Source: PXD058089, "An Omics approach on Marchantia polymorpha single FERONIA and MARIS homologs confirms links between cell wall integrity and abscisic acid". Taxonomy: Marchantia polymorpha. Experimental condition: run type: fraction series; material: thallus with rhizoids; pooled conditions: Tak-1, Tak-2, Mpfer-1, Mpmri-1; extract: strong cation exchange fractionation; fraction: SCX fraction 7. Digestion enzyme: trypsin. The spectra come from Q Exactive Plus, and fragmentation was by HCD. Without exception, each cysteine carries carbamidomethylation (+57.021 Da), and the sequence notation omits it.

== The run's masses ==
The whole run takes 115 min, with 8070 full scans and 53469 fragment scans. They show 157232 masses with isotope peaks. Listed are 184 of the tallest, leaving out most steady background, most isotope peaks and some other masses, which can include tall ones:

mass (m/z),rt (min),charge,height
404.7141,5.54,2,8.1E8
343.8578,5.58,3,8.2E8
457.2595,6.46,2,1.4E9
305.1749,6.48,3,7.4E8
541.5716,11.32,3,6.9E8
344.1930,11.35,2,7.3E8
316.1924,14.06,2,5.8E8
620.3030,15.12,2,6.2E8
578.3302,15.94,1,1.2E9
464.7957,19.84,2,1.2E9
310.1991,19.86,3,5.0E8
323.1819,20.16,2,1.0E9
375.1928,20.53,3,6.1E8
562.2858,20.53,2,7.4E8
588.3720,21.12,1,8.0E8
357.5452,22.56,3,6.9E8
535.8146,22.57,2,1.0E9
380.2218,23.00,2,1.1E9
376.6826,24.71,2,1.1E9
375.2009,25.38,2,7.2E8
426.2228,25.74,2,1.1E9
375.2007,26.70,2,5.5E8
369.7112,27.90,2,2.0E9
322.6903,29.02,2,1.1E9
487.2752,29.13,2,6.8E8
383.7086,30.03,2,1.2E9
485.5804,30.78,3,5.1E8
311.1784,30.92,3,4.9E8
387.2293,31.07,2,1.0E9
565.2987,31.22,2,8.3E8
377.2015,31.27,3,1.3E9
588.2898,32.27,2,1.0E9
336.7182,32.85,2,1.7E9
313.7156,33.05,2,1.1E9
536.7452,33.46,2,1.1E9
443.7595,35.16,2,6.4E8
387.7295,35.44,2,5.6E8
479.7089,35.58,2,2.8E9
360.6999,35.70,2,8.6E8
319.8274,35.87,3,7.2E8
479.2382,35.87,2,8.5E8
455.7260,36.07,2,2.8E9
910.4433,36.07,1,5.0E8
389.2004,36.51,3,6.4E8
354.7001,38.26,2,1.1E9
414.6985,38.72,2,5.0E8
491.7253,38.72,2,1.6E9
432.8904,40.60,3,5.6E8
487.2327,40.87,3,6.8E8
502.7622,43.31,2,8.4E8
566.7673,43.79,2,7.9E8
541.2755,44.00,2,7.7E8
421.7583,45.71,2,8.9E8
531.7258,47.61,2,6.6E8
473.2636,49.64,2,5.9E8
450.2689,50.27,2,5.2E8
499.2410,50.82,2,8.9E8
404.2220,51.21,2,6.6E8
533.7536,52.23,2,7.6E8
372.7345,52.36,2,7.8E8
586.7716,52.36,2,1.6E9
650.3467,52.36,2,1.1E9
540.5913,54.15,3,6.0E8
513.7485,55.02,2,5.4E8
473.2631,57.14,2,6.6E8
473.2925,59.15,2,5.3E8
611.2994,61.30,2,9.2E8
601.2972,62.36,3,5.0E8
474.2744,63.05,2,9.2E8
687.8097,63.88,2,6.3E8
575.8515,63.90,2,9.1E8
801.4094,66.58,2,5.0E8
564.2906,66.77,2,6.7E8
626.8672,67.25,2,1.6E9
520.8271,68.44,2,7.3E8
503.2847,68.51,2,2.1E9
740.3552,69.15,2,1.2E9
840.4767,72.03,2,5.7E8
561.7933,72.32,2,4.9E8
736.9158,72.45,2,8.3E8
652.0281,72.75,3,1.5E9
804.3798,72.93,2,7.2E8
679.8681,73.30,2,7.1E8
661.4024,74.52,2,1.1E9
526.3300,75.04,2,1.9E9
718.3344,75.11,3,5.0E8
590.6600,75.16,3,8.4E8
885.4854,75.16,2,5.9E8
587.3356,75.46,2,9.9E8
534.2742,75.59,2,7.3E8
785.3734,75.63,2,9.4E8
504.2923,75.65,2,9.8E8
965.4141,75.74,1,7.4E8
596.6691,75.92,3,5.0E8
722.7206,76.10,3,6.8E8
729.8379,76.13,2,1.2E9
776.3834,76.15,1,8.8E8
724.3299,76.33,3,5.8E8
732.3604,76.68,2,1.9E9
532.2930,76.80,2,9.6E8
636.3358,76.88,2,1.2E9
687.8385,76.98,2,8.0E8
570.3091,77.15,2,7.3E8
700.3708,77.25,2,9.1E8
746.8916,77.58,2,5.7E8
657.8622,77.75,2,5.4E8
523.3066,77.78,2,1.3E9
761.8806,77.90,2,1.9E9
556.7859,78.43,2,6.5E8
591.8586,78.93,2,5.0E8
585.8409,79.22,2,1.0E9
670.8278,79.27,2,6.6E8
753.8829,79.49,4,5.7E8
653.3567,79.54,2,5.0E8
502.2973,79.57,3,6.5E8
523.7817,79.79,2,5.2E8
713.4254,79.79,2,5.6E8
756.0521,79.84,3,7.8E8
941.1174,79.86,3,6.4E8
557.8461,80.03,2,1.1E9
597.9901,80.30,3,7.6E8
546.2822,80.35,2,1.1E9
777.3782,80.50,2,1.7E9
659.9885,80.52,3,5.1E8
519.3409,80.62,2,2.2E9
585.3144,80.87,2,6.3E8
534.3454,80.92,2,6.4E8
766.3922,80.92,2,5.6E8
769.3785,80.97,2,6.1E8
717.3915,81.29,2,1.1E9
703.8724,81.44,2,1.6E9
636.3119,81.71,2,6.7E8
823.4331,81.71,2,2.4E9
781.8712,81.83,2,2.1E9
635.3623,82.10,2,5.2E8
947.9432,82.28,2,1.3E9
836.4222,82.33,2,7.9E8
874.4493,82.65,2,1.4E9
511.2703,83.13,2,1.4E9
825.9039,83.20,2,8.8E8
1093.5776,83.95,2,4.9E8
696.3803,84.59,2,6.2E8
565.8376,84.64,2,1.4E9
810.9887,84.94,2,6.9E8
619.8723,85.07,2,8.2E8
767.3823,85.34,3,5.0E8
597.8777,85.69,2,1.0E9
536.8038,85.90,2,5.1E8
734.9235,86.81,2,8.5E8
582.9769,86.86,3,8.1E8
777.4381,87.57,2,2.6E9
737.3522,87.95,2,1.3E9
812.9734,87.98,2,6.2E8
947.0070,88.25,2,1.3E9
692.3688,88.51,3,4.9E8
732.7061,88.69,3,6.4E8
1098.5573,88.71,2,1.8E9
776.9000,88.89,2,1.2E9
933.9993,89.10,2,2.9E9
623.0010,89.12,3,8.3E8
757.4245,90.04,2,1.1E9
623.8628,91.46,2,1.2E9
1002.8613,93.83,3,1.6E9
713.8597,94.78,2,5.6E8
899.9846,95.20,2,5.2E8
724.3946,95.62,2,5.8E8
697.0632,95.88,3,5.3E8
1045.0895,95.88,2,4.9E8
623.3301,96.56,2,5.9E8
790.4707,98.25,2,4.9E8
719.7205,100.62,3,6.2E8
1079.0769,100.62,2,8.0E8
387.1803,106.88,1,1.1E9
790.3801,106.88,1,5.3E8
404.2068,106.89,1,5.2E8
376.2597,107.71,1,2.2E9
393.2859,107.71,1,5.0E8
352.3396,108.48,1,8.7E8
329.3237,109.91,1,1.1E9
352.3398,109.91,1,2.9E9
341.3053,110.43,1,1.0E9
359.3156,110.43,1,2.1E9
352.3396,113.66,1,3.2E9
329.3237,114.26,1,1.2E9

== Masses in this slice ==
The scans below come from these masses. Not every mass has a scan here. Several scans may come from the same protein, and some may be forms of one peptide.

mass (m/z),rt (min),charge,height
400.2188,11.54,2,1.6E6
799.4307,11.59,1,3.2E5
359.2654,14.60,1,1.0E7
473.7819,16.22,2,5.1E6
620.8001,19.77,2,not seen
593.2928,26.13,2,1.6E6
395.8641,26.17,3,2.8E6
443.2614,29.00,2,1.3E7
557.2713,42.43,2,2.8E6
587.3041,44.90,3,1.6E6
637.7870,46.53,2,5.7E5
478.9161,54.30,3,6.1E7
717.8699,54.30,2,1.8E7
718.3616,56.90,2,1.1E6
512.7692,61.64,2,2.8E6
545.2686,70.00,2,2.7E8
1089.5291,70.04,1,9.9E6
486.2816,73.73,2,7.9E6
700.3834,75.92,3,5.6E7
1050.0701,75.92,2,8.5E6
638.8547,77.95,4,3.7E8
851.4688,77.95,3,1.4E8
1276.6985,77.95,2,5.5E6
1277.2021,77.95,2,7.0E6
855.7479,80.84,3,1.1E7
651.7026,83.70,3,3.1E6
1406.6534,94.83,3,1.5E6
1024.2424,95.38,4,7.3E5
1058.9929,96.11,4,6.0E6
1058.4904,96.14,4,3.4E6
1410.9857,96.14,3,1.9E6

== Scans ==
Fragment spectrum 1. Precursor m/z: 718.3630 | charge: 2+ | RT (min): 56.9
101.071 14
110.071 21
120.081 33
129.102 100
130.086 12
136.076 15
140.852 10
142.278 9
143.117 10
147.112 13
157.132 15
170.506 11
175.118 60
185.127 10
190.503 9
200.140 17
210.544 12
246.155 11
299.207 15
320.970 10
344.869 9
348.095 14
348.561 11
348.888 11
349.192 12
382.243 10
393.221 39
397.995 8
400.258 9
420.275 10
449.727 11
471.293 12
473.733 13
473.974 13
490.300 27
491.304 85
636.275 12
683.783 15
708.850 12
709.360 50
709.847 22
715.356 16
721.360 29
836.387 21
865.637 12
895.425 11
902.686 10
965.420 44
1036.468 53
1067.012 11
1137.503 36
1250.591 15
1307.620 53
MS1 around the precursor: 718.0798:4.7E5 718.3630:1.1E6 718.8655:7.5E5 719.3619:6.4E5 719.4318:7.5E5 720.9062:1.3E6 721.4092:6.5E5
Best hit: KGLTAEDVNN(deam)AFR
Reliability: 95%
Source protein: Glyceraldehyde-3-phosphate dehydrogenase (AXG93_812s1060, A0A176VZ06)
Fragment ions:
175.118,y1
1307.620,y12
1036.468,y9
709.360,parent-18^2
965.420,y8
393.221,y3
1137.503,y10
120.081,immonium F
721.360,y6
709.847,parent-17^2
836.387,y7
715.356,b7
299.207,b3
1250.591,y11
471.293,b5
382.243,b4-18
400.258,b4

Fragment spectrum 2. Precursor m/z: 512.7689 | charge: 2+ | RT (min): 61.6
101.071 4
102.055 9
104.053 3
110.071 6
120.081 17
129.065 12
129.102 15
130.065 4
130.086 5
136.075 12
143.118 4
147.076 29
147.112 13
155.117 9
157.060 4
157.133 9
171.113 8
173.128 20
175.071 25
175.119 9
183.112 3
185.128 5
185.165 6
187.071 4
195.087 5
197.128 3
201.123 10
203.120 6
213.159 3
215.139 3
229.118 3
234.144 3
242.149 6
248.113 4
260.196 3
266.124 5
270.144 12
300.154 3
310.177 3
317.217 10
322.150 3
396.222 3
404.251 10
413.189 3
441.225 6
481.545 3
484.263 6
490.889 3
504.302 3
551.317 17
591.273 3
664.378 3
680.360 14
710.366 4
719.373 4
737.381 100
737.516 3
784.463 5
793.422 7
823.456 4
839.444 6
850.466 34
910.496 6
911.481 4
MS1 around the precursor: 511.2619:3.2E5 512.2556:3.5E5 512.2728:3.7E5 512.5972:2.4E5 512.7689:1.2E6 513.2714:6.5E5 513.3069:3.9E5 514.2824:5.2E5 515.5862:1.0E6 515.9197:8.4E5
Best hit: SSLGEFSGLK
Reliability: 99%
Source protein: Glyceraldehyde-3-phosphate dehydrogenase (AXG93_812s1060, A0A176VZ06)
Fragment ions:
737.381,y7
850.466,y8
147.076,a2
175.071,b2
173.128,SL-28 internal
120.081,immonium F
551.317,y5
129.102,y1-18
680.360,y6
147.112,y1
270.144,b3-18
404.251,y4
201.123,SL internal
317.217,y3
102.055,immonium E
171.113,LG internal
130.086,y1-17
143.118,LG-28 internal
157.060,b2-18
719.373,y7-18
187.071,GE internal
260.196,y2
300.154,LGE internal
183.112,SL-18 internal

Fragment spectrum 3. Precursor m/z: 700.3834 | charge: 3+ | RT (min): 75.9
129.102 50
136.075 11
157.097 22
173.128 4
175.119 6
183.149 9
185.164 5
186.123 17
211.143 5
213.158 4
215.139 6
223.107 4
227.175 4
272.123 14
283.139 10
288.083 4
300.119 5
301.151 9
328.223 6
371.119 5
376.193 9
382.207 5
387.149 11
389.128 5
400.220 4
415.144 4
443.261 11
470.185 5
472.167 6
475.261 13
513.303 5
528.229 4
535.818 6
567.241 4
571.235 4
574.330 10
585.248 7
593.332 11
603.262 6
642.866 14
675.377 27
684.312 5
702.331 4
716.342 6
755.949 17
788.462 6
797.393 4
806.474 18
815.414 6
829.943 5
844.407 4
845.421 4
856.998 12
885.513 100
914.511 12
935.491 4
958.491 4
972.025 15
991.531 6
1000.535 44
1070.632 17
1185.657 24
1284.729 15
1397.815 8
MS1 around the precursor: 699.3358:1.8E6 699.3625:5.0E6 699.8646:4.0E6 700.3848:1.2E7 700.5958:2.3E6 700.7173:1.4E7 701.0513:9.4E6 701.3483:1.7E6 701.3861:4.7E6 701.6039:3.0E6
Best hit: VGDDTTLLVDGKPITVVSNR
Reliability: 99%
Source protein: Glyceraldehyde-3-phosphate dehydrogenase (AXG93_812s1060, A0A176VZ06)
Fragment ions:
885.513,y8
129.102,a2
1000.535,y19^2
675.377,y6
1185.657,y11
157.097,b2
806.474,y15^2
755.949,y14^2
1070.632,y10
186.123,GK internal
1284.729,y12
972.025,y18^2
642.866,y12^2
272.123,b3
475.261,y4
856.998,y16^2
914.511,y17^2
387.149,b4
593.332,y11^2
443.261,y8^2
574.330,y5
183.149,PI-28 internal
301.151,DGK internal
376.193,y3
1397.815,y13
175.119,y1
815.414,b8
788.462,y7
535.818,y10^2
328.223,TLL internal
991.531,y19-18^2
215.139,TL internal
185.164,LV-28 internal
211.143,PI internal
470.185,b5-18
389.128,GDDT internal
227.175,LL internal
571.235,b6-18
702.331,b7
288.083,GDD internal
400.220,VDGK internal
213.158,LV internal

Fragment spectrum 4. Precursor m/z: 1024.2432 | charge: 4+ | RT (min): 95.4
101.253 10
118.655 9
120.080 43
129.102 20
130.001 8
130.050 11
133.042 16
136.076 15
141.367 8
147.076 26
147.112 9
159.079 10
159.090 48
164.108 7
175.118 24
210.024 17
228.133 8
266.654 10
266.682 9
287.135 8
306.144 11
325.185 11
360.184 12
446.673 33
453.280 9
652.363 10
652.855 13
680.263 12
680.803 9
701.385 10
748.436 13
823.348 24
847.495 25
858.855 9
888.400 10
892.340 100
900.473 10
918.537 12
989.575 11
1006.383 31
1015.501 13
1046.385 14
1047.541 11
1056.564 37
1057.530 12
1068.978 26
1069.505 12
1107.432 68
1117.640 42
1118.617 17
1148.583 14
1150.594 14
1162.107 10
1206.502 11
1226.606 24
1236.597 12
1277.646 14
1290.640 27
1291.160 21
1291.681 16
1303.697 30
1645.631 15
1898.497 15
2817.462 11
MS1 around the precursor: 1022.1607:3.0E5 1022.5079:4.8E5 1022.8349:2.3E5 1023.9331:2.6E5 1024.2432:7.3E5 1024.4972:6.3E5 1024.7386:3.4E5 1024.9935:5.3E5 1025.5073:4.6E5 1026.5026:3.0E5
Best hit: VVDLAHLVAAQWPGVAKPSGDPLEEFCVTNPDTDECR with an M+1 precursor
Reliability: 90%
Source protein: Glyceraldehyde-3-phosphate dehydrogenase (AXG93_812s1060, A0A176VZ06)
Fragment ions:
892.340,y7
1107.432,y9
159.090,immonium W
120.080,immonium F
1117.640,b11
1056.564,b21^2
446.673,y7^2
1006.383,y8
1303.697,b12
847.495,b8
175.118,y1
133.042,immonium C(cam)
748.436,b7
918.537,b9
680.263,y5
989.575,b10
1047.541,b21-18^2
1206.502,y10
325.185,PGVA internal
652.363,b12^2
453.280,PGVAK internal
228.133,GVA internal

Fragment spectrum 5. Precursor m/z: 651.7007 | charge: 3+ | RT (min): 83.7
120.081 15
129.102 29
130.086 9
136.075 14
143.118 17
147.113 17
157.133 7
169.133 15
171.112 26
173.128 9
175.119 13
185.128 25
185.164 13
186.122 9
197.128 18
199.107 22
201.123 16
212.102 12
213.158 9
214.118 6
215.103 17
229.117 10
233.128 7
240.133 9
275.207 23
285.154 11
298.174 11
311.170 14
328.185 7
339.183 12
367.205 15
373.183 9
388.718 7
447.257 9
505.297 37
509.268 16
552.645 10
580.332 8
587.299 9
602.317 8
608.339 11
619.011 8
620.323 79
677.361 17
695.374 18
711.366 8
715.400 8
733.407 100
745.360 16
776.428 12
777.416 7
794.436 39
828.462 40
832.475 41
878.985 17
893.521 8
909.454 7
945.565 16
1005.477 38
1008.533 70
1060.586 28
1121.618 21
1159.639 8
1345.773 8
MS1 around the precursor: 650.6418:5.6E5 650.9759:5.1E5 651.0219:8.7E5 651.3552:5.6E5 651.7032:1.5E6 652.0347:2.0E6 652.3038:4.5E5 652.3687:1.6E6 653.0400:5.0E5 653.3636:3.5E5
Best hit: VPTPNVSVVDLVIN(deam)TEKK
Reliability: 85%
Competing matches: PVTPNVSVVDLVIN(deam)TEKK, 15%
Source protein: Glyceraldehyde-3-phosphate dehydrogenase (AXG93_812s1060, A0A176VZ06)
Fragment ions, taking the likeliest candidate:
733.407,y6
620.323,y5
1008.533,b10
832.475,y7
828.462,y15^2
794.436,b8
505.297,y4
129.102,y1-18
1060.586,y9
171.112,PT-28 internal
275.207,y2
199.107,PT internal
1121.618,b11
197.128,b2
695.374,b7
677.361,b7-18
147.113,y1
215.103,VD internal
878.985,y16^2
201.123,DL-28 internal
945.565,y8
509.268,b5
169.133,a2
367.205,y6^2
311.170,PNV internal
185.164,LV-28 internal
776.428,b8-18
212.102,PN internal
298.174,b3
608.339,b6
229.117,DL internal
552.645,y15^3
213.158,LV internal
130.086,y1-17
186.122,NV-28 internal
715.400,y6-18
580.332,y10^2
602.317,y5-18
328.185,VDL internal
777.416,b8-17
214.118,NV internal

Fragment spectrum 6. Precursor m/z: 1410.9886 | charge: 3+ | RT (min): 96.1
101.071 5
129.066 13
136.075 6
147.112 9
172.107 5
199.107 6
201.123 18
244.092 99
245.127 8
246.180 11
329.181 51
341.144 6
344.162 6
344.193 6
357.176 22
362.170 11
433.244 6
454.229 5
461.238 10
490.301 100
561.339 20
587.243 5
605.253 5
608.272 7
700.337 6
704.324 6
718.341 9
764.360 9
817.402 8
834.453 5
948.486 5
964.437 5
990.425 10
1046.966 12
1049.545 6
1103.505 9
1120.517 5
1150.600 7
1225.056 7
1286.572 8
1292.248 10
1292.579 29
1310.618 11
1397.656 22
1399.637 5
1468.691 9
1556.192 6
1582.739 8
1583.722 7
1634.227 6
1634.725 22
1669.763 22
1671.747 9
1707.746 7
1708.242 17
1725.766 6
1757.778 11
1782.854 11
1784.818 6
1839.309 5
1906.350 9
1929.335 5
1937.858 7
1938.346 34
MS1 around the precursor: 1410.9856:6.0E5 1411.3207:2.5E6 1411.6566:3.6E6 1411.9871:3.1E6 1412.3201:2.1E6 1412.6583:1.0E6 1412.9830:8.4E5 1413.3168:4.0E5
Best hit: GADIPTYVM(ox)GVNEGDYSHEVANIISNASCTTNCLAPFVK
Reliability: 99%
Source protein: Glyceraldehyde-3-phosphate dehydrogenase (AXG93_812s1060, A0A176VZ06)
Fragment ions:
490.301,y4
244.092,b3
329.181,a4
1669.763,y15
1397.656,y12
1634.725,b16-64
357.176,b4
561.339,y5
201.123,IS internal
1708.242,y31^2 iso1
129.066,b2
1782.854,y16
1310.618,y11
246.180,y2
362.170,PTY internal
461.238,PTYV internal
1468.691,y13
147.112,y1
718.341,b7
245.127,PF internal
817.402,b8
1582.739,y14
608.272,PTYVM(ox) internal
1937.858,y35^2
1225.056,b23^2
1707.746,y31^2
1150.600,y10
1049.545,y9
344.162,PTY-18 internal
136.075,immonium Y
700.337,b7-18
1556.192,y28^2
344.193,PFV internal
1634.227,y30^2
199.107,PT internal
948.486,y8
964.437,b9
101.071,a2
1120.517,b11
834.453,y7
454.229,b5

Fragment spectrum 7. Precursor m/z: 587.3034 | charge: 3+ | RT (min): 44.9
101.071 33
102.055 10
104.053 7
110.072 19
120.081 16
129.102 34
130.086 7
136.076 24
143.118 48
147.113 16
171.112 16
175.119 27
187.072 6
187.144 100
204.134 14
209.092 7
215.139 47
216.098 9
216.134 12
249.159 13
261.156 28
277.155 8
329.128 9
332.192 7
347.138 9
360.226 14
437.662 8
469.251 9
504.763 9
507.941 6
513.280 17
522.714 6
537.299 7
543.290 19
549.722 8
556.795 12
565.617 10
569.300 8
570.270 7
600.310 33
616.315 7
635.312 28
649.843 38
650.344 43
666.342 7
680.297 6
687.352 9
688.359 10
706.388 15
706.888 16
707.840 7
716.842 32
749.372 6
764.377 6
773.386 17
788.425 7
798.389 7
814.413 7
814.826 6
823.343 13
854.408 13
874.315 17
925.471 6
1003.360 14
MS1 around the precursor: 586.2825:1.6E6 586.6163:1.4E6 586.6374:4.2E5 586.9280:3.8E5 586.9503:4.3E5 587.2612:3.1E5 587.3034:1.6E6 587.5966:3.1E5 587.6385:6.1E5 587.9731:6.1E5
Best hit: TLIYTENHNQSVVGGK
Reliability: 99%
Source protein: 1,4-alpha-glucan branching enzyme (Mp_3g21170, A0AAF6B356)
Fragment ions:
187.144,a2
215.139,b2
129.102,y1-18
101.071,immonium Q
716.842,y13^2
261.156,y3
635.312,y12^2
136.076,immonium Y
110.072,immonium H
773.386,y14^2
147.113,y1
360.226,y4
204.134,y2
102.055,immonium E
788.425,y8
130.086,y1-17
707.840,y13-18^2
798.389,b15-18^2
764.377,y14-18^2

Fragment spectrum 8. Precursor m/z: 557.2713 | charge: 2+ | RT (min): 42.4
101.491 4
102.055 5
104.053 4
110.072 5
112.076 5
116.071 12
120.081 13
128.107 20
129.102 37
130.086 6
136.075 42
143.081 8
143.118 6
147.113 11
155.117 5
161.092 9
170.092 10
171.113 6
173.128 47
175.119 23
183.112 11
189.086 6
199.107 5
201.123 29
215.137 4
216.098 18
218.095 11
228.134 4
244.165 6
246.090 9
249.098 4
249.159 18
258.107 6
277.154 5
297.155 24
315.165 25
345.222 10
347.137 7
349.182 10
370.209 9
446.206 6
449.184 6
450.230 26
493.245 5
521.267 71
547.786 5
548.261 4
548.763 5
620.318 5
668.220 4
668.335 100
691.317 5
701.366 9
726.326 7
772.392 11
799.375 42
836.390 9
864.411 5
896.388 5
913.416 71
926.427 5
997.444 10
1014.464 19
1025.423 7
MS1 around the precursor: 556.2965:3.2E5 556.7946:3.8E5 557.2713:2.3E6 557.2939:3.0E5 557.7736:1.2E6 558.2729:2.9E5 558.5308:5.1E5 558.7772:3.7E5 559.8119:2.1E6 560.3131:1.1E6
Best hit: VTNMFATSSR
Reliability: 99%
Source protein: 1,4-alpha-glucan branching enzyme (Mp_3g21170, A0AAF6B356)
Fragment ions:
668.335,y6
913.416,y8
521.267,y5
173.128,a2
799.375,y7
201.123,b2
450.230,y4
315.165,b3
297.155,b3-18
175.119,y1
1014.464,y9
216.098,TN internal
120.081,immonium F
183.112,b2-18
218.095,NM-28 internal
997.444,y9-17
349.182,y3
246.090,NM internal
161.092,TS-28 internal
347.137,TNM internal
446.206,b4
189.086,TS internal
896.388,y8-17
548.763,parent-18^2 iso1
104.053,immonium M
548.261,parent-18^2

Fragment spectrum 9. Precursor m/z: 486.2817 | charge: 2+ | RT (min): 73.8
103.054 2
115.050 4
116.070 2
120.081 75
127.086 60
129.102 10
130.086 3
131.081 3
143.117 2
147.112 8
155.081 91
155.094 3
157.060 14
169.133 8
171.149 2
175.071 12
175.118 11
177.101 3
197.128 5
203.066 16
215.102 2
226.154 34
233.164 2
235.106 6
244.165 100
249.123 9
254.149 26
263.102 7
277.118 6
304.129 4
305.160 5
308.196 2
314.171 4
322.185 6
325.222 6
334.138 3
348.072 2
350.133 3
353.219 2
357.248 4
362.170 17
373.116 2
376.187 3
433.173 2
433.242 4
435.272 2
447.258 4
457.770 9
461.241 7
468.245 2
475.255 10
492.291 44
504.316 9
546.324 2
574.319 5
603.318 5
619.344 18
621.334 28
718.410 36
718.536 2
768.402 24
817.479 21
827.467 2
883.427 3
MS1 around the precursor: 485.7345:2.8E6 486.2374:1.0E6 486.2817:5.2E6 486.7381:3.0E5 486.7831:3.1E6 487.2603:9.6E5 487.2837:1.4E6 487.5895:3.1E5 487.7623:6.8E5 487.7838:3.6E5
Best hit: GPVVDFIPK
Reliability: 99%
Source protein: Tyrosinase copper-binding domain-containing protein (AXG93_786s1290, A0A176WHX1)
Fragment ions:
244.165,y2
155.081,b2
120.081,immonium F
127.086,a2
718.410,y6
226.154,a3
254.149,b3
817.479,y7
619.344,y5
362.170,VDF internal
475.255,VDFI internal
129.102,y1-18
457.770,y8^2
504.316,y4
147.112,y1
169.133,PV-28 internal
461.241,VVDF internal
263.102,DF internal
325.222,a4
235.106,DF-28 internal
197.128,PV internal
314.171,VVD internal
357.248,y3
130.086,y1-17
376.187,DFI internal
468.245,b5
353.219,b4
215.102,VD internal
Likely interfering peptide: SDFEGIFR [z=2] - y1 175.118, b2 203.066, y2 322.185, b3 350.133, y3 435.272, y4 492.291, y5 621.334, y6 768.402, y7 883.427

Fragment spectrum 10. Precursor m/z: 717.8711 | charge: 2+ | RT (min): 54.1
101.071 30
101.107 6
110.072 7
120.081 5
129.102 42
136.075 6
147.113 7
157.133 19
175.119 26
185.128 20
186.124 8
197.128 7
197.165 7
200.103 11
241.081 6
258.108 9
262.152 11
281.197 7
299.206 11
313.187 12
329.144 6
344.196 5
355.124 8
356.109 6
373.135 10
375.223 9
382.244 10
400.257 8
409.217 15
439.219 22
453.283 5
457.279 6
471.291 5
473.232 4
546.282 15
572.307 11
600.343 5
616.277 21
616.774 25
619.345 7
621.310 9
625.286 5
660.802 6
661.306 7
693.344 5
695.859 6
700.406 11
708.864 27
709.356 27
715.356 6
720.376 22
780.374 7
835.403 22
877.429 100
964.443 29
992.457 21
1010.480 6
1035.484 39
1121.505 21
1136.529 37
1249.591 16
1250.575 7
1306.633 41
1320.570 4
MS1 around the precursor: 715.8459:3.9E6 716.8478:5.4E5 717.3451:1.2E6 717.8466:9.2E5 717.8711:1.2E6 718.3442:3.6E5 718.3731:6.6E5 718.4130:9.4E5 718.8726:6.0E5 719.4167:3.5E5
Against scan 1, the neutral mass is about 0.98 Da lighter. Recurring here: scan 1's b3, b4, b5, b7 and y1. Shifted by that mass: that scan's y6 to 720.376, y7 to 835.403, y8 to 964.443, y9 to 1035.484, y10 to 1136.529.
Best hit: KGLTAEDVNNAFR
Reliability: 99%
Source protein: Glyceraldehyde-3-phosphate dehydrogenase (AXG93_812s1060, A0A176VZ06)
Fragment ions:
1306.633,y12
1035.484,y9
1136.529,y10
964.443,y8
708.864,parent-18^2
709.356,parent-17^2
175.119,y1
720.376,y6
835.403,y7
299.206,b3
382.244,b4-18
621.310,y5
186.124,b2
400.257,b4
281.197,b3-18
715.356,b7
101.107,a1
329.144,DVN internal
120.081,immonium F
453.283,b5-18
471.291,b5

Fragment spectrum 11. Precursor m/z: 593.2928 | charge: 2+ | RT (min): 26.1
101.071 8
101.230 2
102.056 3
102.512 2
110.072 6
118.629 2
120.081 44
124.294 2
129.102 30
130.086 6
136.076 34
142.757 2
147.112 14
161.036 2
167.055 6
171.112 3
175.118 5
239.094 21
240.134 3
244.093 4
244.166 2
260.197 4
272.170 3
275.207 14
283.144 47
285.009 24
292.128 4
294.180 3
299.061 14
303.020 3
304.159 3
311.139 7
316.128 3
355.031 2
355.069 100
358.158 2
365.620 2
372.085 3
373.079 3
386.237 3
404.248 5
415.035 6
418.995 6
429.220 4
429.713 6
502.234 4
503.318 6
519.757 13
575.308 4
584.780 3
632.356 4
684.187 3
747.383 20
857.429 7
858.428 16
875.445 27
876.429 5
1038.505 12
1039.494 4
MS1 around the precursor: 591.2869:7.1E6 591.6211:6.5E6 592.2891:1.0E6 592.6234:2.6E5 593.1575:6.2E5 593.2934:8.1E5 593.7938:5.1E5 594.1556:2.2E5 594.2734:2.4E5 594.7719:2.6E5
Best hit: FYQDEVEKK
Reliability: 99%
Source protein: Kinesin motor domain-containing protein (AXG93_4413s1040, A0A176W369)
Fragment ions:
283.144,a2
120.081,immonium F
136.076,immonium Y
129.102,y1-18
875.445,y7
747.383,y6
147.112,y1
275.207,y2
519.757,y8^2
1038.505,y8
101.071,immonium Q
311.139,b2
857.429,y7-18
130.086,y1-17
503.318,y4
429.713,y7-17^2
404.248,y3
632.356,y5
429.220,y7-18^2
244.093,QD internal
292.128,YQ internal
386.237,y3-18
584.780,parent-17^2
102.056,immonium E
358.158,EVE internal

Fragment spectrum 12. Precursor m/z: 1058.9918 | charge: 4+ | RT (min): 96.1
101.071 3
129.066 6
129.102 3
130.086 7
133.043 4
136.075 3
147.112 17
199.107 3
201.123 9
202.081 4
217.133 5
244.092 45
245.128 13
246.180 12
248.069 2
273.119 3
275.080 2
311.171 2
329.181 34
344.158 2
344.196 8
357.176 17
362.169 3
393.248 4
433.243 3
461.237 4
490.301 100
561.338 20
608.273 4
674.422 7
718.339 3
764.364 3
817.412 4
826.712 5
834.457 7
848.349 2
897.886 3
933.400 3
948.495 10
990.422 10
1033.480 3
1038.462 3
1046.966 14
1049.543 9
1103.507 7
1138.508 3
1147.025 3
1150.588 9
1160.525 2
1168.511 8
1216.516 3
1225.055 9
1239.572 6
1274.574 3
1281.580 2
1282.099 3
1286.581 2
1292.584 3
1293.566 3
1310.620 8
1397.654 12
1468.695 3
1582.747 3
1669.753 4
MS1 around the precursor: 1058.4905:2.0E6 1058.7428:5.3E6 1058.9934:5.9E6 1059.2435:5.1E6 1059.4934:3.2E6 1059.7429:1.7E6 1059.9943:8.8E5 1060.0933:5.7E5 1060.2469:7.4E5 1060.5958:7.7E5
Best hit: GADIPTYVM(ox)GVNEGDYSHEVANIISNASCTTNCLAPFVK with an M+2 precursor
Reliability: 95%
Source protein: Glyceraldehyde-3-phosphate dehydrogenase (AXG93_812s1060, A0A176VZ06)
Fragment ions:
490.301,y4
244.092,b3
329.181,a4
561.338,y5
357.176,b4
147.112,y1
245.128,PF internal
1397.654,y12
246.180,y2
948.495,y8
1049.543,y9
1150.588,y10
201.123,IS internal
1225.055,b23^2
1310.620,y11
344.196,PFV internal
1168.511,b22^2
130.086,y1-17
674.422,y6
834.457,y7
129.066,b2
217.133,PF-28 internal
461.237,PTYV internal
1669.753,y15
608.273,PTYVM(ox) internal
202.081,SN internal
393.248,y3
133.043,immonium C(cam)
817.412,b8
718.339,b7
129.102,y1-18
362.169,PTY internal
136.075,immonium Y
273.119,SNA internal
199.107,PT internal
101.071,a2
1468.695,y13
248.069,SC internal
344.158,PTY-18 internal
1281.580,b24^2
275.080,NC internal

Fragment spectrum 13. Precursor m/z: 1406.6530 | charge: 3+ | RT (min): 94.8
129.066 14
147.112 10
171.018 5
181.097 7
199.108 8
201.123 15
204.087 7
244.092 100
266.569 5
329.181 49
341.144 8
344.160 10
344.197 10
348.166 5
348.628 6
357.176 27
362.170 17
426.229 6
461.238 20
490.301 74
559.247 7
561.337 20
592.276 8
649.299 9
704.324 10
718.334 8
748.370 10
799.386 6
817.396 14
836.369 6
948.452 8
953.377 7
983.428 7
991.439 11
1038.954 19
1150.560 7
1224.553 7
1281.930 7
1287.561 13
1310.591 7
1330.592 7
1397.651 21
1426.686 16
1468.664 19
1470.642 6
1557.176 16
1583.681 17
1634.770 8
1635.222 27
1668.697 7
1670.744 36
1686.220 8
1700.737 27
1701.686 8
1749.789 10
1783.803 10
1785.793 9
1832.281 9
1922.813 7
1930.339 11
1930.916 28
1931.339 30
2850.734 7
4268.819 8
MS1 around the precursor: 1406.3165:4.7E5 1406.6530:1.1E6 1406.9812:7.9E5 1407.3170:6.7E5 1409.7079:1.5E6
Best hit: GADIPTYVMGVNEGDYSHEVANIISN(deam)ASCTTNCLAPFVK with an M+2 precursor
Reliability: 90%
Source protein: Glyceraldehyde-3-phosphate dehydrogenase (AXG93_812s1060, A0A176VZ06)
Fragment ions:
244.092,b3
490.301,y4
329.181,a4
1670.744,y15
357.176,b4
1397.651,y12
461.238,PTYV internal
561.337,y5
362.170,PTY internal
201.123,IS internal
129.066,b2
817.396,b8
344.160,PTY-18 internal
1749.789,y32^2
344.197,PFV internal
147.112,y1
649.299,PTYVMG internal
199.108,PT internal
718.334,b7
948.452,b9
592.276,PTYVM internal
1330.592,b13-17
181.097,PT-18 internal
799.386,b8-18

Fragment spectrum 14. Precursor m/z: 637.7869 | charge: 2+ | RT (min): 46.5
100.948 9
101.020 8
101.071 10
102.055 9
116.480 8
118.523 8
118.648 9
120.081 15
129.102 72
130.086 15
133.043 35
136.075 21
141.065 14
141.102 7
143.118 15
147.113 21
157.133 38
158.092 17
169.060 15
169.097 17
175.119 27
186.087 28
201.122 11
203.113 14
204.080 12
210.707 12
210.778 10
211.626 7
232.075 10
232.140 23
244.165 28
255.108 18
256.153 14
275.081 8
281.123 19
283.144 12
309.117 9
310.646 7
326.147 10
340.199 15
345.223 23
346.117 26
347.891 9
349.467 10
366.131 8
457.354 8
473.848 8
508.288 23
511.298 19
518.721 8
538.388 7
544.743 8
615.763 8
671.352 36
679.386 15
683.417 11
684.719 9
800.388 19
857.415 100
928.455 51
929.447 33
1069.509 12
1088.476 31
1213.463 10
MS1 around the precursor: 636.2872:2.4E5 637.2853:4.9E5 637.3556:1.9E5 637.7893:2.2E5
Best hit: ANCAGEYYLGR with an M+1 precursor
Reliability: 99%
Source protein: 1,4-alpha-glucan branching enzyme (Mp_3g21170, A0AAF6B356)
Fragment ions:
857.415,y7
928.455,y8
671.352,y5
133.043,immonium C(cam)
1088.476,y9
186.087,b2
175.119,y1
346.117,b3
232.140,y2
508.288,y4
345.223,y3
136.075,immonium Y
800.388,y6
158.092,a2
169.060,b2-17
102.055,immonium E
544.743,y9^2

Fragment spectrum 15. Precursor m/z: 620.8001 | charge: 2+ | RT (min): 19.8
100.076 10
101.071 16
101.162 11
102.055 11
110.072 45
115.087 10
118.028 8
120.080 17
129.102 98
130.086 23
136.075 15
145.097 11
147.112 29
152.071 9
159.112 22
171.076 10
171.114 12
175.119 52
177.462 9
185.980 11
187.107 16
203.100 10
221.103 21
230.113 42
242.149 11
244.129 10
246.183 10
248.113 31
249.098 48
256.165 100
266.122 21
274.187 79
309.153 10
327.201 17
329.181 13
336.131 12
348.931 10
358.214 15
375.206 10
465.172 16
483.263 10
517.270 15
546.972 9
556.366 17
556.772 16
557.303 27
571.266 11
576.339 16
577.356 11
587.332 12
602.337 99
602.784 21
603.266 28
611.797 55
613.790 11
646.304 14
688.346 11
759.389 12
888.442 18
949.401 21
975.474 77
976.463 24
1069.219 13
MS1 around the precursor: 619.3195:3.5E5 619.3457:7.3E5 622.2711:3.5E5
Best hit: QHSEIEQDVR
Reliability: 99%
Source protein: Cation efflux protein cytoplasmic domain-containing protein (Mp_3g01090, A0AAF6AW71)
Fragment ions:
274.187,y2
975.474,y8
611.797,parent-18^2
175.119,y1
249.098,b2-17
110.072,immonium H
248.113,b2-18
266.122,b2
949.401,b8-18
888.442,y7
101.071,a1
465.172,b4-17
556.772,y9^2
517.270,y4
646.304,y5
759.389,y6
336.131,b3-17
102.055,immonium E

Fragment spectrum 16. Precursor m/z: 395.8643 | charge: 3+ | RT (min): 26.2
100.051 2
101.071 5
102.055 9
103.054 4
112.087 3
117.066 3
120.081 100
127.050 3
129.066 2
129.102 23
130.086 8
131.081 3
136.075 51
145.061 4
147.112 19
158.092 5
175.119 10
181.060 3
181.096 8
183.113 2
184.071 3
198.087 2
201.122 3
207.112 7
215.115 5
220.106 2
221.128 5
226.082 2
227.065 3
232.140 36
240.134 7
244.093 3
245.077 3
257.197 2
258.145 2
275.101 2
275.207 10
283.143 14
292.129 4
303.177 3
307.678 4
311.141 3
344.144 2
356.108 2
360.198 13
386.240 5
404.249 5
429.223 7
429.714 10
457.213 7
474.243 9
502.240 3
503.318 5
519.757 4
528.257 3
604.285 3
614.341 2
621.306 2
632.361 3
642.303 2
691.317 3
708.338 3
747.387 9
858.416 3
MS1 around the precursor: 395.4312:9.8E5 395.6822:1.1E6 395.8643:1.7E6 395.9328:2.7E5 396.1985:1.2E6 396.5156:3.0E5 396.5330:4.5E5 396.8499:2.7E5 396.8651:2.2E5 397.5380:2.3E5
Same neutral mass as scan 11, in a different charge state and at about the same time. The peaks in common include that scan's b2, y1, y2, y3, y4, y5, y6 and y8^2.
Best hit: FYQDEVEKK
Reliability: 99%
Source protein: Kinesin motor domain-containing protein (AXG93_4413s1040, A0A176W369)
Fragment ions:
120.081,immonium F
136.075,immonium Y
129.102,y1-18
147.112,y1
283.143,a2
429.714,y7-17^2
275.207,y2
747.387,y6
102.055,immonium E
130.086,y1-17
240.134,EK-18 internal
429.223,y7-18^2
404.249,y3
101.071,immonium Q
386.240,y3-18
503.318,y4
292.129,YQ internal
307.678,y5-18^2
519.757,y8^2
858.416,y7-17
632.361,y5
244.093,QD internal
311.141,b2
245.077,DE internal
227.065,DE-18 internal
344.144,DEV internal
258.145,EK internal
257.197,y2-18

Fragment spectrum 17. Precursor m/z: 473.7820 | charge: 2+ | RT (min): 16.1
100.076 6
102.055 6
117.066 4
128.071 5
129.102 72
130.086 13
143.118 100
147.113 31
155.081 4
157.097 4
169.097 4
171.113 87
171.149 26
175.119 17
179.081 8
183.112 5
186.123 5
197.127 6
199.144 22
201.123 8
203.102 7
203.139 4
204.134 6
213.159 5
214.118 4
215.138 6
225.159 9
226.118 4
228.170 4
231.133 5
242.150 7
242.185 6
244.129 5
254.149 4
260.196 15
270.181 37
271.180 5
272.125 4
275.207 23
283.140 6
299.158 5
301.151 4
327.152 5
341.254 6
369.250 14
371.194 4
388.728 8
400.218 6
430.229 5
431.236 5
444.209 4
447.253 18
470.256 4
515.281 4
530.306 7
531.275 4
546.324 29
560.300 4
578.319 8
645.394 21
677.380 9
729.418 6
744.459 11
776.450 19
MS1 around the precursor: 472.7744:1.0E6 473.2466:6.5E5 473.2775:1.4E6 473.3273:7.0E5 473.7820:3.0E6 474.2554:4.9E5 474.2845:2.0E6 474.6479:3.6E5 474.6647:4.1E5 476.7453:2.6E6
Best hit: LGVSQTTLK
Reliability: 25%
Source protein: RWP-RK domain-containing protein (Mp_1g11830, A0AAF6AP54), if the peptide is right
Fragment ions:
143.118,a2
171.113,b2
129.102,y1-18
270.181,b3
147.113,y1
776.450,y7
260.196,y2
130.086,y1-17
677.380,y6
388.728,y7^2
203.102,TT internal
242.185,a3
215.138,TL internal
197.127,TL-18 internal
244.129,GVS internal
226.118,GVS-18 internal
157.097,GV internal

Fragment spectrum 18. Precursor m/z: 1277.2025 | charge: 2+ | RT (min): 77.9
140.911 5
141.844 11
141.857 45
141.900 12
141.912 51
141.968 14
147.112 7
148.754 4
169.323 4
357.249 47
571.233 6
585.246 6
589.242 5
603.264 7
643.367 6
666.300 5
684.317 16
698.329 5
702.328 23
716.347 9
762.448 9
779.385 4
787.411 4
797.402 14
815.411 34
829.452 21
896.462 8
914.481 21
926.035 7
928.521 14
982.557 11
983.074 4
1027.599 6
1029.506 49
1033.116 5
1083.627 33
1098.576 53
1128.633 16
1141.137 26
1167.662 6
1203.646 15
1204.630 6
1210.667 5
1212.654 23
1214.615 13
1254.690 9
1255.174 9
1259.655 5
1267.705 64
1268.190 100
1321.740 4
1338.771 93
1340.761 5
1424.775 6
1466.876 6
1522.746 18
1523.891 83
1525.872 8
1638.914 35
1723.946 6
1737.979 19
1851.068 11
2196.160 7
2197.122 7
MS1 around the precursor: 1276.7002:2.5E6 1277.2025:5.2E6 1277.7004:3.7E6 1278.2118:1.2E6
Best hit: VGDDTTLLVDGKPITVVSNRDPLK with an M+1 precursor
Reliability: 99%
Source protein: Glyceraldehyde-3-phosphate dehydrogenase (AXG93_812s1060, A0A176VZ06)
Fragment ions:
1268.190,parent-17^2
1338.771,y12
1523.891,y14
1267.705,parent-18^2
1098.576,b21^2
1029.506,b10
357.249,y3
1638.914,y15
815.411,b8
1083.627,y20^2
1141.137,y21^2
702.328,b7
829.452,y7
914.481,b9
1737.979,y16
1128.633,y10
684.317,b7-18
1203.646,b23^2
797.402,b8-18
928.521,y8
1214.615,b12
1851.068,y17
762.448,y14^2
896.462,b9-18
2196.160,b21
926.035,y17^2
147.112,y1
571.233,b6-18
1424.775,b14
1027.599,y9
1723.946,b17
1466.876,y13
589.242,b6
1321.740,y12-17

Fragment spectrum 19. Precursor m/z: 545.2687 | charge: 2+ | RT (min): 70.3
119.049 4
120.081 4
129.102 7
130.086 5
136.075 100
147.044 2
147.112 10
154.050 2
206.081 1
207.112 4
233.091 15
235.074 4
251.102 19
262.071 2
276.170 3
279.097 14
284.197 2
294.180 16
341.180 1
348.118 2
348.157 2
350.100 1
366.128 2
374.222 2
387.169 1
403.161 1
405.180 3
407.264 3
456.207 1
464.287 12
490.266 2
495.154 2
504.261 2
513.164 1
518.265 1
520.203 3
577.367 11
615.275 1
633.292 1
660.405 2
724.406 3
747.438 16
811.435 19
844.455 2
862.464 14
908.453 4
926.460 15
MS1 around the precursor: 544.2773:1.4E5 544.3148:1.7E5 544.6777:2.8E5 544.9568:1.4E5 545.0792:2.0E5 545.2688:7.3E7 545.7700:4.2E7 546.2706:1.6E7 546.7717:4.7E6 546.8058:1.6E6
Best hit: YDSM(ox)LGIFK
Reliability: 99%
Source protein: Glyceraldehyde-3-phosphate dehydrogenase (AXG93_812s1060, A0A176VZ06)
Fragment ions:
136.075,immonium Y
251.102,a2
811.435,y7
294.180,y2
747.438,y7-64
926.460,y8
862.464,y8-64
279.097,b2
464.287,y4
577.367,y5
147.112,y1
129.102,y1-18
130.086,y1-17
120.081,immonium F
908.453,y8-18
235.074,SM(ox) internal
405.180,SM(ox)LG internal
276.170,y2-18
724.406,y6
407.264,y3
660.405,y6-64
366.128,b3
348.118,b3-18
348.157,SM(ox)L internal
284.197,LGI internal
495.154,b4-18
350.100,DSM(ox) internal
513.164,b4

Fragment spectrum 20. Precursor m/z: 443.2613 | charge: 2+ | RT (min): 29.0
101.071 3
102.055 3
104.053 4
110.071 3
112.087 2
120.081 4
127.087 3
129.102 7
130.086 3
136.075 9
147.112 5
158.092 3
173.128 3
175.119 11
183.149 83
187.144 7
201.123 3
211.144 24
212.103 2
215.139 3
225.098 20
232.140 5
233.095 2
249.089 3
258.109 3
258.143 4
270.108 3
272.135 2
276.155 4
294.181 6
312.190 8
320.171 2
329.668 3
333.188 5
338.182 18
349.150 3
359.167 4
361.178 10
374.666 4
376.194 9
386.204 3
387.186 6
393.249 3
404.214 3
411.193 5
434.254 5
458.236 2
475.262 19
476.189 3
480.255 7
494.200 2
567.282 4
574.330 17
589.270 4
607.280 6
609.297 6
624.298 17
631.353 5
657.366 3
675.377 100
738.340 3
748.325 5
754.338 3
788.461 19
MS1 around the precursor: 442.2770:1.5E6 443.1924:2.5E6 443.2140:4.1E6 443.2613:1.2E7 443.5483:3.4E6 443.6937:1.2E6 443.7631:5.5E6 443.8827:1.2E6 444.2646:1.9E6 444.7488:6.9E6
Compared with scan 3, this peptide measures about 1213.62 Da lighter. Recurring here: that scan's y1, y3, y4, y5, y6 and y7.
Best hit: PITVVSNR
Reliability: 99%
Source protein: Glyceraldehyde-3-phosphate dehydrogenase (AXG93_812s1060, A0A176VZ06)
Fragment ions:
675.377,y6
183.149,a2
211.144,b2
788.461,y7
475.262,y4
574.330,y5
175.119,y1
376.194,y3
312.190,b3
187.144,IT-28 internal
294.181,b3-18
434.254,parent-18^2
359.167,y3-17
215.139,IT internal
173.128,TV-28 internal
393.249,b4-18
657.366,y6-18
158.092,y1-17
201.123,TV internal
458.236,y4-17
272.135,y2-17
112.087,immonium R-17

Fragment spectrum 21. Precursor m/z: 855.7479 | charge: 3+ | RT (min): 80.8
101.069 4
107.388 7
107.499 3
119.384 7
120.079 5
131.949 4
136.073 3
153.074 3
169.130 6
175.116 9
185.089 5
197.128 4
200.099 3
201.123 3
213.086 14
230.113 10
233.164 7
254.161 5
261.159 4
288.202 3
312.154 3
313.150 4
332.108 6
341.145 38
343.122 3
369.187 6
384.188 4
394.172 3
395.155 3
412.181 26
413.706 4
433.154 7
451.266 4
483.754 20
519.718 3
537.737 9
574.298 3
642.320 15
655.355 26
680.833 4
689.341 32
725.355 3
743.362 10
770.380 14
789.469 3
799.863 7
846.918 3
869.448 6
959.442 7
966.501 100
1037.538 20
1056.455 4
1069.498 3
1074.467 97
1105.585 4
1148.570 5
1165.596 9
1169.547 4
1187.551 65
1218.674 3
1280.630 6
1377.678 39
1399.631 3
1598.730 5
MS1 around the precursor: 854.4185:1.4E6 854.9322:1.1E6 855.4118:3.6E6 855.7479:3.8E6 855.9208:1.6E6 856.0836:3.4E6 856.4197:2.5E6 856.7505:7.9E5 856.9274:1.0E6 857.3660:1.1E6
Best hit: RPDSSVTTDDIPDQAPVDGFYLR with an M+1 precursor
Reliability: 99%
Source protein: poly(A)-specific ribonuclease (AXG93_773s1260, A0A176W9X4)
Fragment ions:
966.501,y8
1074.467,b10
1187.551,b11
1377.678,y12
341.145,PDQ internal
689.341,y12^2
655.355,y5
412.181,PDQA internal
1037.538,y9
483.754,y8^2
642.320,b6
213.086,PD internal
770.380,y6
743.362,b7
1165.596,y10
537.737,b10^2
175.116,y1
799.863,b15^2
959.442,b9
433.154,TTDD internal
332.108,TDD internal
1280.630,y11
869.448,y7
369.187,b3
1598.730,b15
1148.570,y10-17
120.079,immonium F
254.161,b2
413.706,b8-18^2
451.266,y3
101.069,immonium Q
1169.547,b11-18
680.833,y12-17^2
313.150,b6-17^2
1056.455,b10-18
197.128,PV internal
288.202,y2
201.123,VT internal
1399.631,b13
574.298,y10-18^2
136.073,immonium Y
312.154,PVD internal
725.355,b7-18

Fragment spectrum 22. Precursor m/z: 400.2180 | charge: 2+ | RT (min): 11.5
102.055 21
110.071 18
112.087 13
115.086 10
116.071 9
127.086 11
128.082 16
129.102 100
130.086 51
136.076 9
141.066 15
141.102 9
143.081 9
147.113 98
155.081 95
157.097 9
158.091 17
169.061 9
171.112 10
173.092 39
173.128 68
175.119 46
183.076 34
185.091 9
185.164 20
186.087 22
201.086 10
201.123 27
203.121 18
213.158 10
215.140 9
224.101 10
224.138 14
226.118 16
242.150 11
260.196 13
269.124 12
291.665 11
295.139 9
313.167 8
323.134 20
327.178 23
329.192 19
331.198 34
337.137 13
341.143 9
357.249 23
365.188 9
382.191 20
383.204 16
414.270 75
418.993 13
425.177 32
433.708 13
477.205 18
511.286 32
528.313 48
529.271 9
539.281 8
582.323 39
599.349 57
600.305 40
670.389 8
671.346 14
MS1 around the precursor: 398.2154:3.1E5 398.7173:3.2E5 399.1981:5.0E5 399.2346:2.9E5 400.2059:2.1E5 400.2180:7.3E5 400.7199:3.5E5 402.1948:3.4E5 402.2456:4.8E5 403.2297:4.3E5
Best hit: EAANGPLK
Reliability: 99%
Source protein: Glyceraldehyde-3-phosphate dehydrogenase (AXG93_812s1060, A0A176VZ06)
Fragment ions:
129.102,y1-18
147.113,y1
155.081,GP internal
414.270,y4
599.349,y6
130.086,y1-17
528.313,y5
173.092,a2
582.323,y6-17
183.076,b2-18
425.177,b5-18
511.286,y5-17
357.249,y3
186.087,AN internal
102.055,a1
158.091,AN-28 internal
260.196,y2
269.124,NGP internal
291.665,y6-17^2
127.086,GP-28 internal
115.086,AA-28 internal
201.086,b2
143.081,AA internal
670.389,y7

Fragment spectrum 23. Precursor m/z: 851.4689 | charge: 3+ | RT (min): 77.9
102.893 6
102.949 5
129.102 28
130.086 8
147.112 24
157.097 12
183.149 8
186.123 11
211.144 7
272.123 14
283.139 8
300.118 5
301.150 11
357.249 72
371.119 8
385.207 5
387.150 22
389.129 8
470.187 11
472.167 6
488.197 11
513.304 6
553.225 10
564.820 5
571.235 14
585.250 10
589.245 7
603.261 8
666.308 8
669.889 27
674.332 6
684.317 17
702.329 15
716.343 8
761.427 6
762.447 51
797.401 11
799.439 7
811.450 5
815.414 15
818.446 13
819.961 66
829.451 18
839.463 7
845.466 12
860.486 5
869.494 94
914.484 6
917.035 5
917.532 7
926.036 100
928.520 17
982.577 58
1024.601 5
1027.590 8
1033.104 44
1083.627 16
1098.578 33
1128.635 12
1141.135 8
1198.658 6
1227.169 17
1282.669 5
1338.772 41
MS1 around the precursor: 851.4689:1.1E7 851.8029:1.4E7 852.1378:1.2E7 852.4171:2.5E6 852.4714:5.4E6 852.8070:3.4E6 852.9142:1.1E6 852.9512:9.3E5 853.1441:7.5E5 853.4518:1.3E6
Relative to scan 3, the neutral mass is about 453.26 Da heavier. The peaks in common include that scan's b2, b3, b4, b7 and b8. Shifted by that mass: scan 3's y3 to 829.451 (y7 here), y4 to 928.520 (y8 here), y5 to 1027.590 (y9 here), y6 to 1128.635 (y10 here), y8 to 1338.772 (y12 here).
Best hit: VGDDTTLLVDGKPITVVSNRDPLK
Reliability: 99%
Source protein: Glyceraldehyde-3-phosphate dehydrogenase (AXG93_812s1060, A0A176VZ06)
Fragment ions:
926.036,y17^2
869.494,y16^2
357.249,y3
819.961,y15^2
982.577,y18^2
762.447,y14^2
1033.104,y19^2
1338.772,y12
1098.578,b21^2
129.102,a2
669.889,y12^2
147.112,y1
387.150,b4
829.451,y7
684.317,b7-18
928.520,y8
1227.169,y23^2
1083.627,y20^2
702.329,b7
815.414,b8
571.235,b6-18
272.123,b3
818.446,y23^3
845.466,parent-18^3
1128.635,y10
157.097,b2
186.123,GK internal
797.401,b8-18
488.197,b5
470.187,b5-18
301.150,DGK internal
130.086,y1-17
389.129,GDDT internal
1141.135,y21^2
183.149,PI-28 internal
1027.590,y9
211.144,PI internal
799.439,y22^3
589.245,b6
917.532,y17-17^2
914.484,b9
674.332,a7
1198.658,y22^2
917.035,y17-18^2
385.207,LVDG internal
860.486,y16-18^2
564.820,y10^2

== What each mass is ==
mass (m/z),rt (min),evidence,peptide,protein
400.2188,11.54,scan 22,EAANGPLK,Glyceraldehyde-3-phosphate dehydrogenase (A0A176VZ06)
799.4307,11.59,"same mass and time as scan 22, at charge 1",EAANGPLK,Glyceraldehyde-3-phosphate dehydrogenase (A0A176VZ06)
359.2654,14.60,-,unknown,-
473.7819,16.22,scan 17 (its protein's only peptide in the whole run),LGVSQTTLK (only a guess),"RWP-RK domain-containing protein (A0AAF6AP54), if the peptide is right (rests on one peptide)"
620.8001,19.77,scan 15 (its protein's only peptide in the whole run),QHSEIEQDVR,Cation efflux protein cytoplasmic domain-containing protein (A0AAF6AW71) (rests on one peptide)
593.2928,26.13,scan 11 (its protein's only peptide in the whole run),FYQDEVEKK,Kinesin motor domain-containing protein (A0A176W369) (rests on one peptide)
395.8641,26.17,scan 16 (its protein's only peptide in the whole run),FYQDEVEKK,Kinesin motor domain-containing protein (A0A176W369) (rests on one peptide)
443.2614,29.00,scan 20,PITVVSNR,Glyceraldehyde-3-phosphate dehydrogenase (A0A176VZ06)
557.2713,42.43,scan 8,VTNMFATSSR,"1,4-alpha-glucan branching enzyme (A0AAF6B356)"
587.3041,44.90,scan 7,TLIYTENHNQSVVGGK,"1,4-alpha-glucan branching enzyme (A0AAF6B356)"
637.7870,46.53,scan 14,ANCAGEYYLGR with an M+1 precursor,"1,4-alpha-glucan branching enzyme (A0AAF6B356)"
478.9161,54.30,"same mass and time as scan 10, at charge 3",KGLTAEDVNNAFR,Glyceraldehyde-3-phosphate dehydrogenase (A0A176VZ06)
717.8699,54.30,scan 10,KGLTAEDVNNAFR,Glyceraldehyde-3-phosphate dehydrogenase (A0A176VZ06)
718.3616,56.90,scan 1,KGLTAEDVNN(deam)AFR,Glyceraldehyde-3-phosphate dehydrogenase (A0A176VZ06)
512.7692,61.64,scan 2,SSLGEFSGLK,Glyceraldehyde-3-phosphate dehydrogenase (A0A176VZ06)
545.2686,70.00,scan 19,YDSM(ox)LGIFK,Glyceraldehyde-3-phosphate dehydrogenase (A0A176VZ06)
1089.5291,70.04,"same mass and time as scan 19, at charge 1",YDSM(ox)LGIFK,Glyceraldehyde-3-phosphate dehydrogenase (A0A176VZ06)
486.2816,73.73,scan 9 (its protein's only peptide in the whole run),GPVVDFIPK,Tyrosinase copper-binding domain-containing protein (A0A176WHX1) (rests on one peptide)
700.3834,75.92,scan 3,VGDDTTLLVDGKPITVVSNR,Glyceraldehyde-3-phosphate dehydrogenase (A0A176VZ06)
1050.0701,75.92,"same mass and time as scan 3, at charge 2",VGDDTTLLVDGKPITVVSNR,Glyceraldehyde-3-phosphate dehydrogenase (A0A176VZ06)
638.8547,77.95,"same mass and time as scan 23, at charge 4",VGDDTTLLVDGKPITVVSNRDPLK,Glyceraldehyde-3-phosphate dehydrogenase (A0A176VZ06)
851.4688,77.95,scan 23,VGDDTTLLVDGKPITVVSNRDPLK,Glyceraldehyde-3-phosphate dehydrogenase (A0A176VZ06)
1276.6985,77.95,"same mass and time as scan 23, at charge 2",VGDDTTLLVDGKPITVVSNRDPLK,Glyceraldehyde-3-phosphate dehydrogenase (A0A176VZ06)
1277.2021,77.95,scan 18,VGDDTTLLVDGKPITVVSNRDPLK with an M+1 precursor,Glyceraldehyde-3-phosphate dehydrogenase (A0A176VZ06)
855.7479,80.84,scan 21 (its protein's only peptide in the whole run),RPDSSVTTDDIPDQAPVDGFYLR with an M+1 precursor,poly(A)-specific ribonuclease (A0A176W9X4) (rests on one peptide)
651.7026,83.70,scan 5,VPTPNVSVVDLVIN(deam)TEKK,Glyceraldehyde-3-phosphate dehydrogenase (A0A176VZ06)
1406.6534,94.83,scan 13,GADIPTYVMGVNEGDYSHEVANIISN(deam)ASCTTNCLAPFVK with an M+2 precursor,Glyceraldehyde-3-phosphate dehydrogenase (A0A176VZ06)
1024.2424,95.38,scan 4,VVDLAHLVAAQWPGVAKPSGDPLEEFCVTNPDTDECR with an M+1 precursor,Glyceraldehyde-3-phosphate dehydrogenase (A0A176VZ06)
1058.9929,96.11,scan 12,GADIPTYVM(ox)GVNEGDYSHEVANIISNASCTTNCLAPFVK with an M+2 precursor,Glyceraldehyde-3-phosphate dehydrogenase (A0A176VZ06)
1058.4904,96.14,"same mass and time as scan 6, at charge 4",GADIPTYVM(ox)GVNEGDYSHEVANIISNASCTTNCLAPFVK,Glyceraldehyde-3-phosphate dehydrogenase (A0A176VZ06)
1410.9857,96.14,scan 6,GADIPTYVM(ox)GVNEGDYSHEVANIISNASCTTNCLAPFVK,Glyceraldehyde-3-phosphate dehydrogenase (A0A176VZ06)

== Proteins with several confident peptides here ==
- Scans 1, 2, 3, 4, 5, 6, 10, 12, 13, 18, 19, 20, 22 and 23: 10 peptides of Glyceraldehyde-3-phosphate dehydrogenase (AXG93_812s1060, A0A176VZ06). These scans cover residues 40-49, 138-146, 151-174, 217-255, 327-364 and 417-453 of its 457 residues.
- Scans 7, 8 and 14: 3 peptides of 1,4-alpha-glucan branching enzyme (Mp_3g21170, A0AAF6B356). These scans cover residues 195-205, 568-577 and 788-803 of its 1016 residues.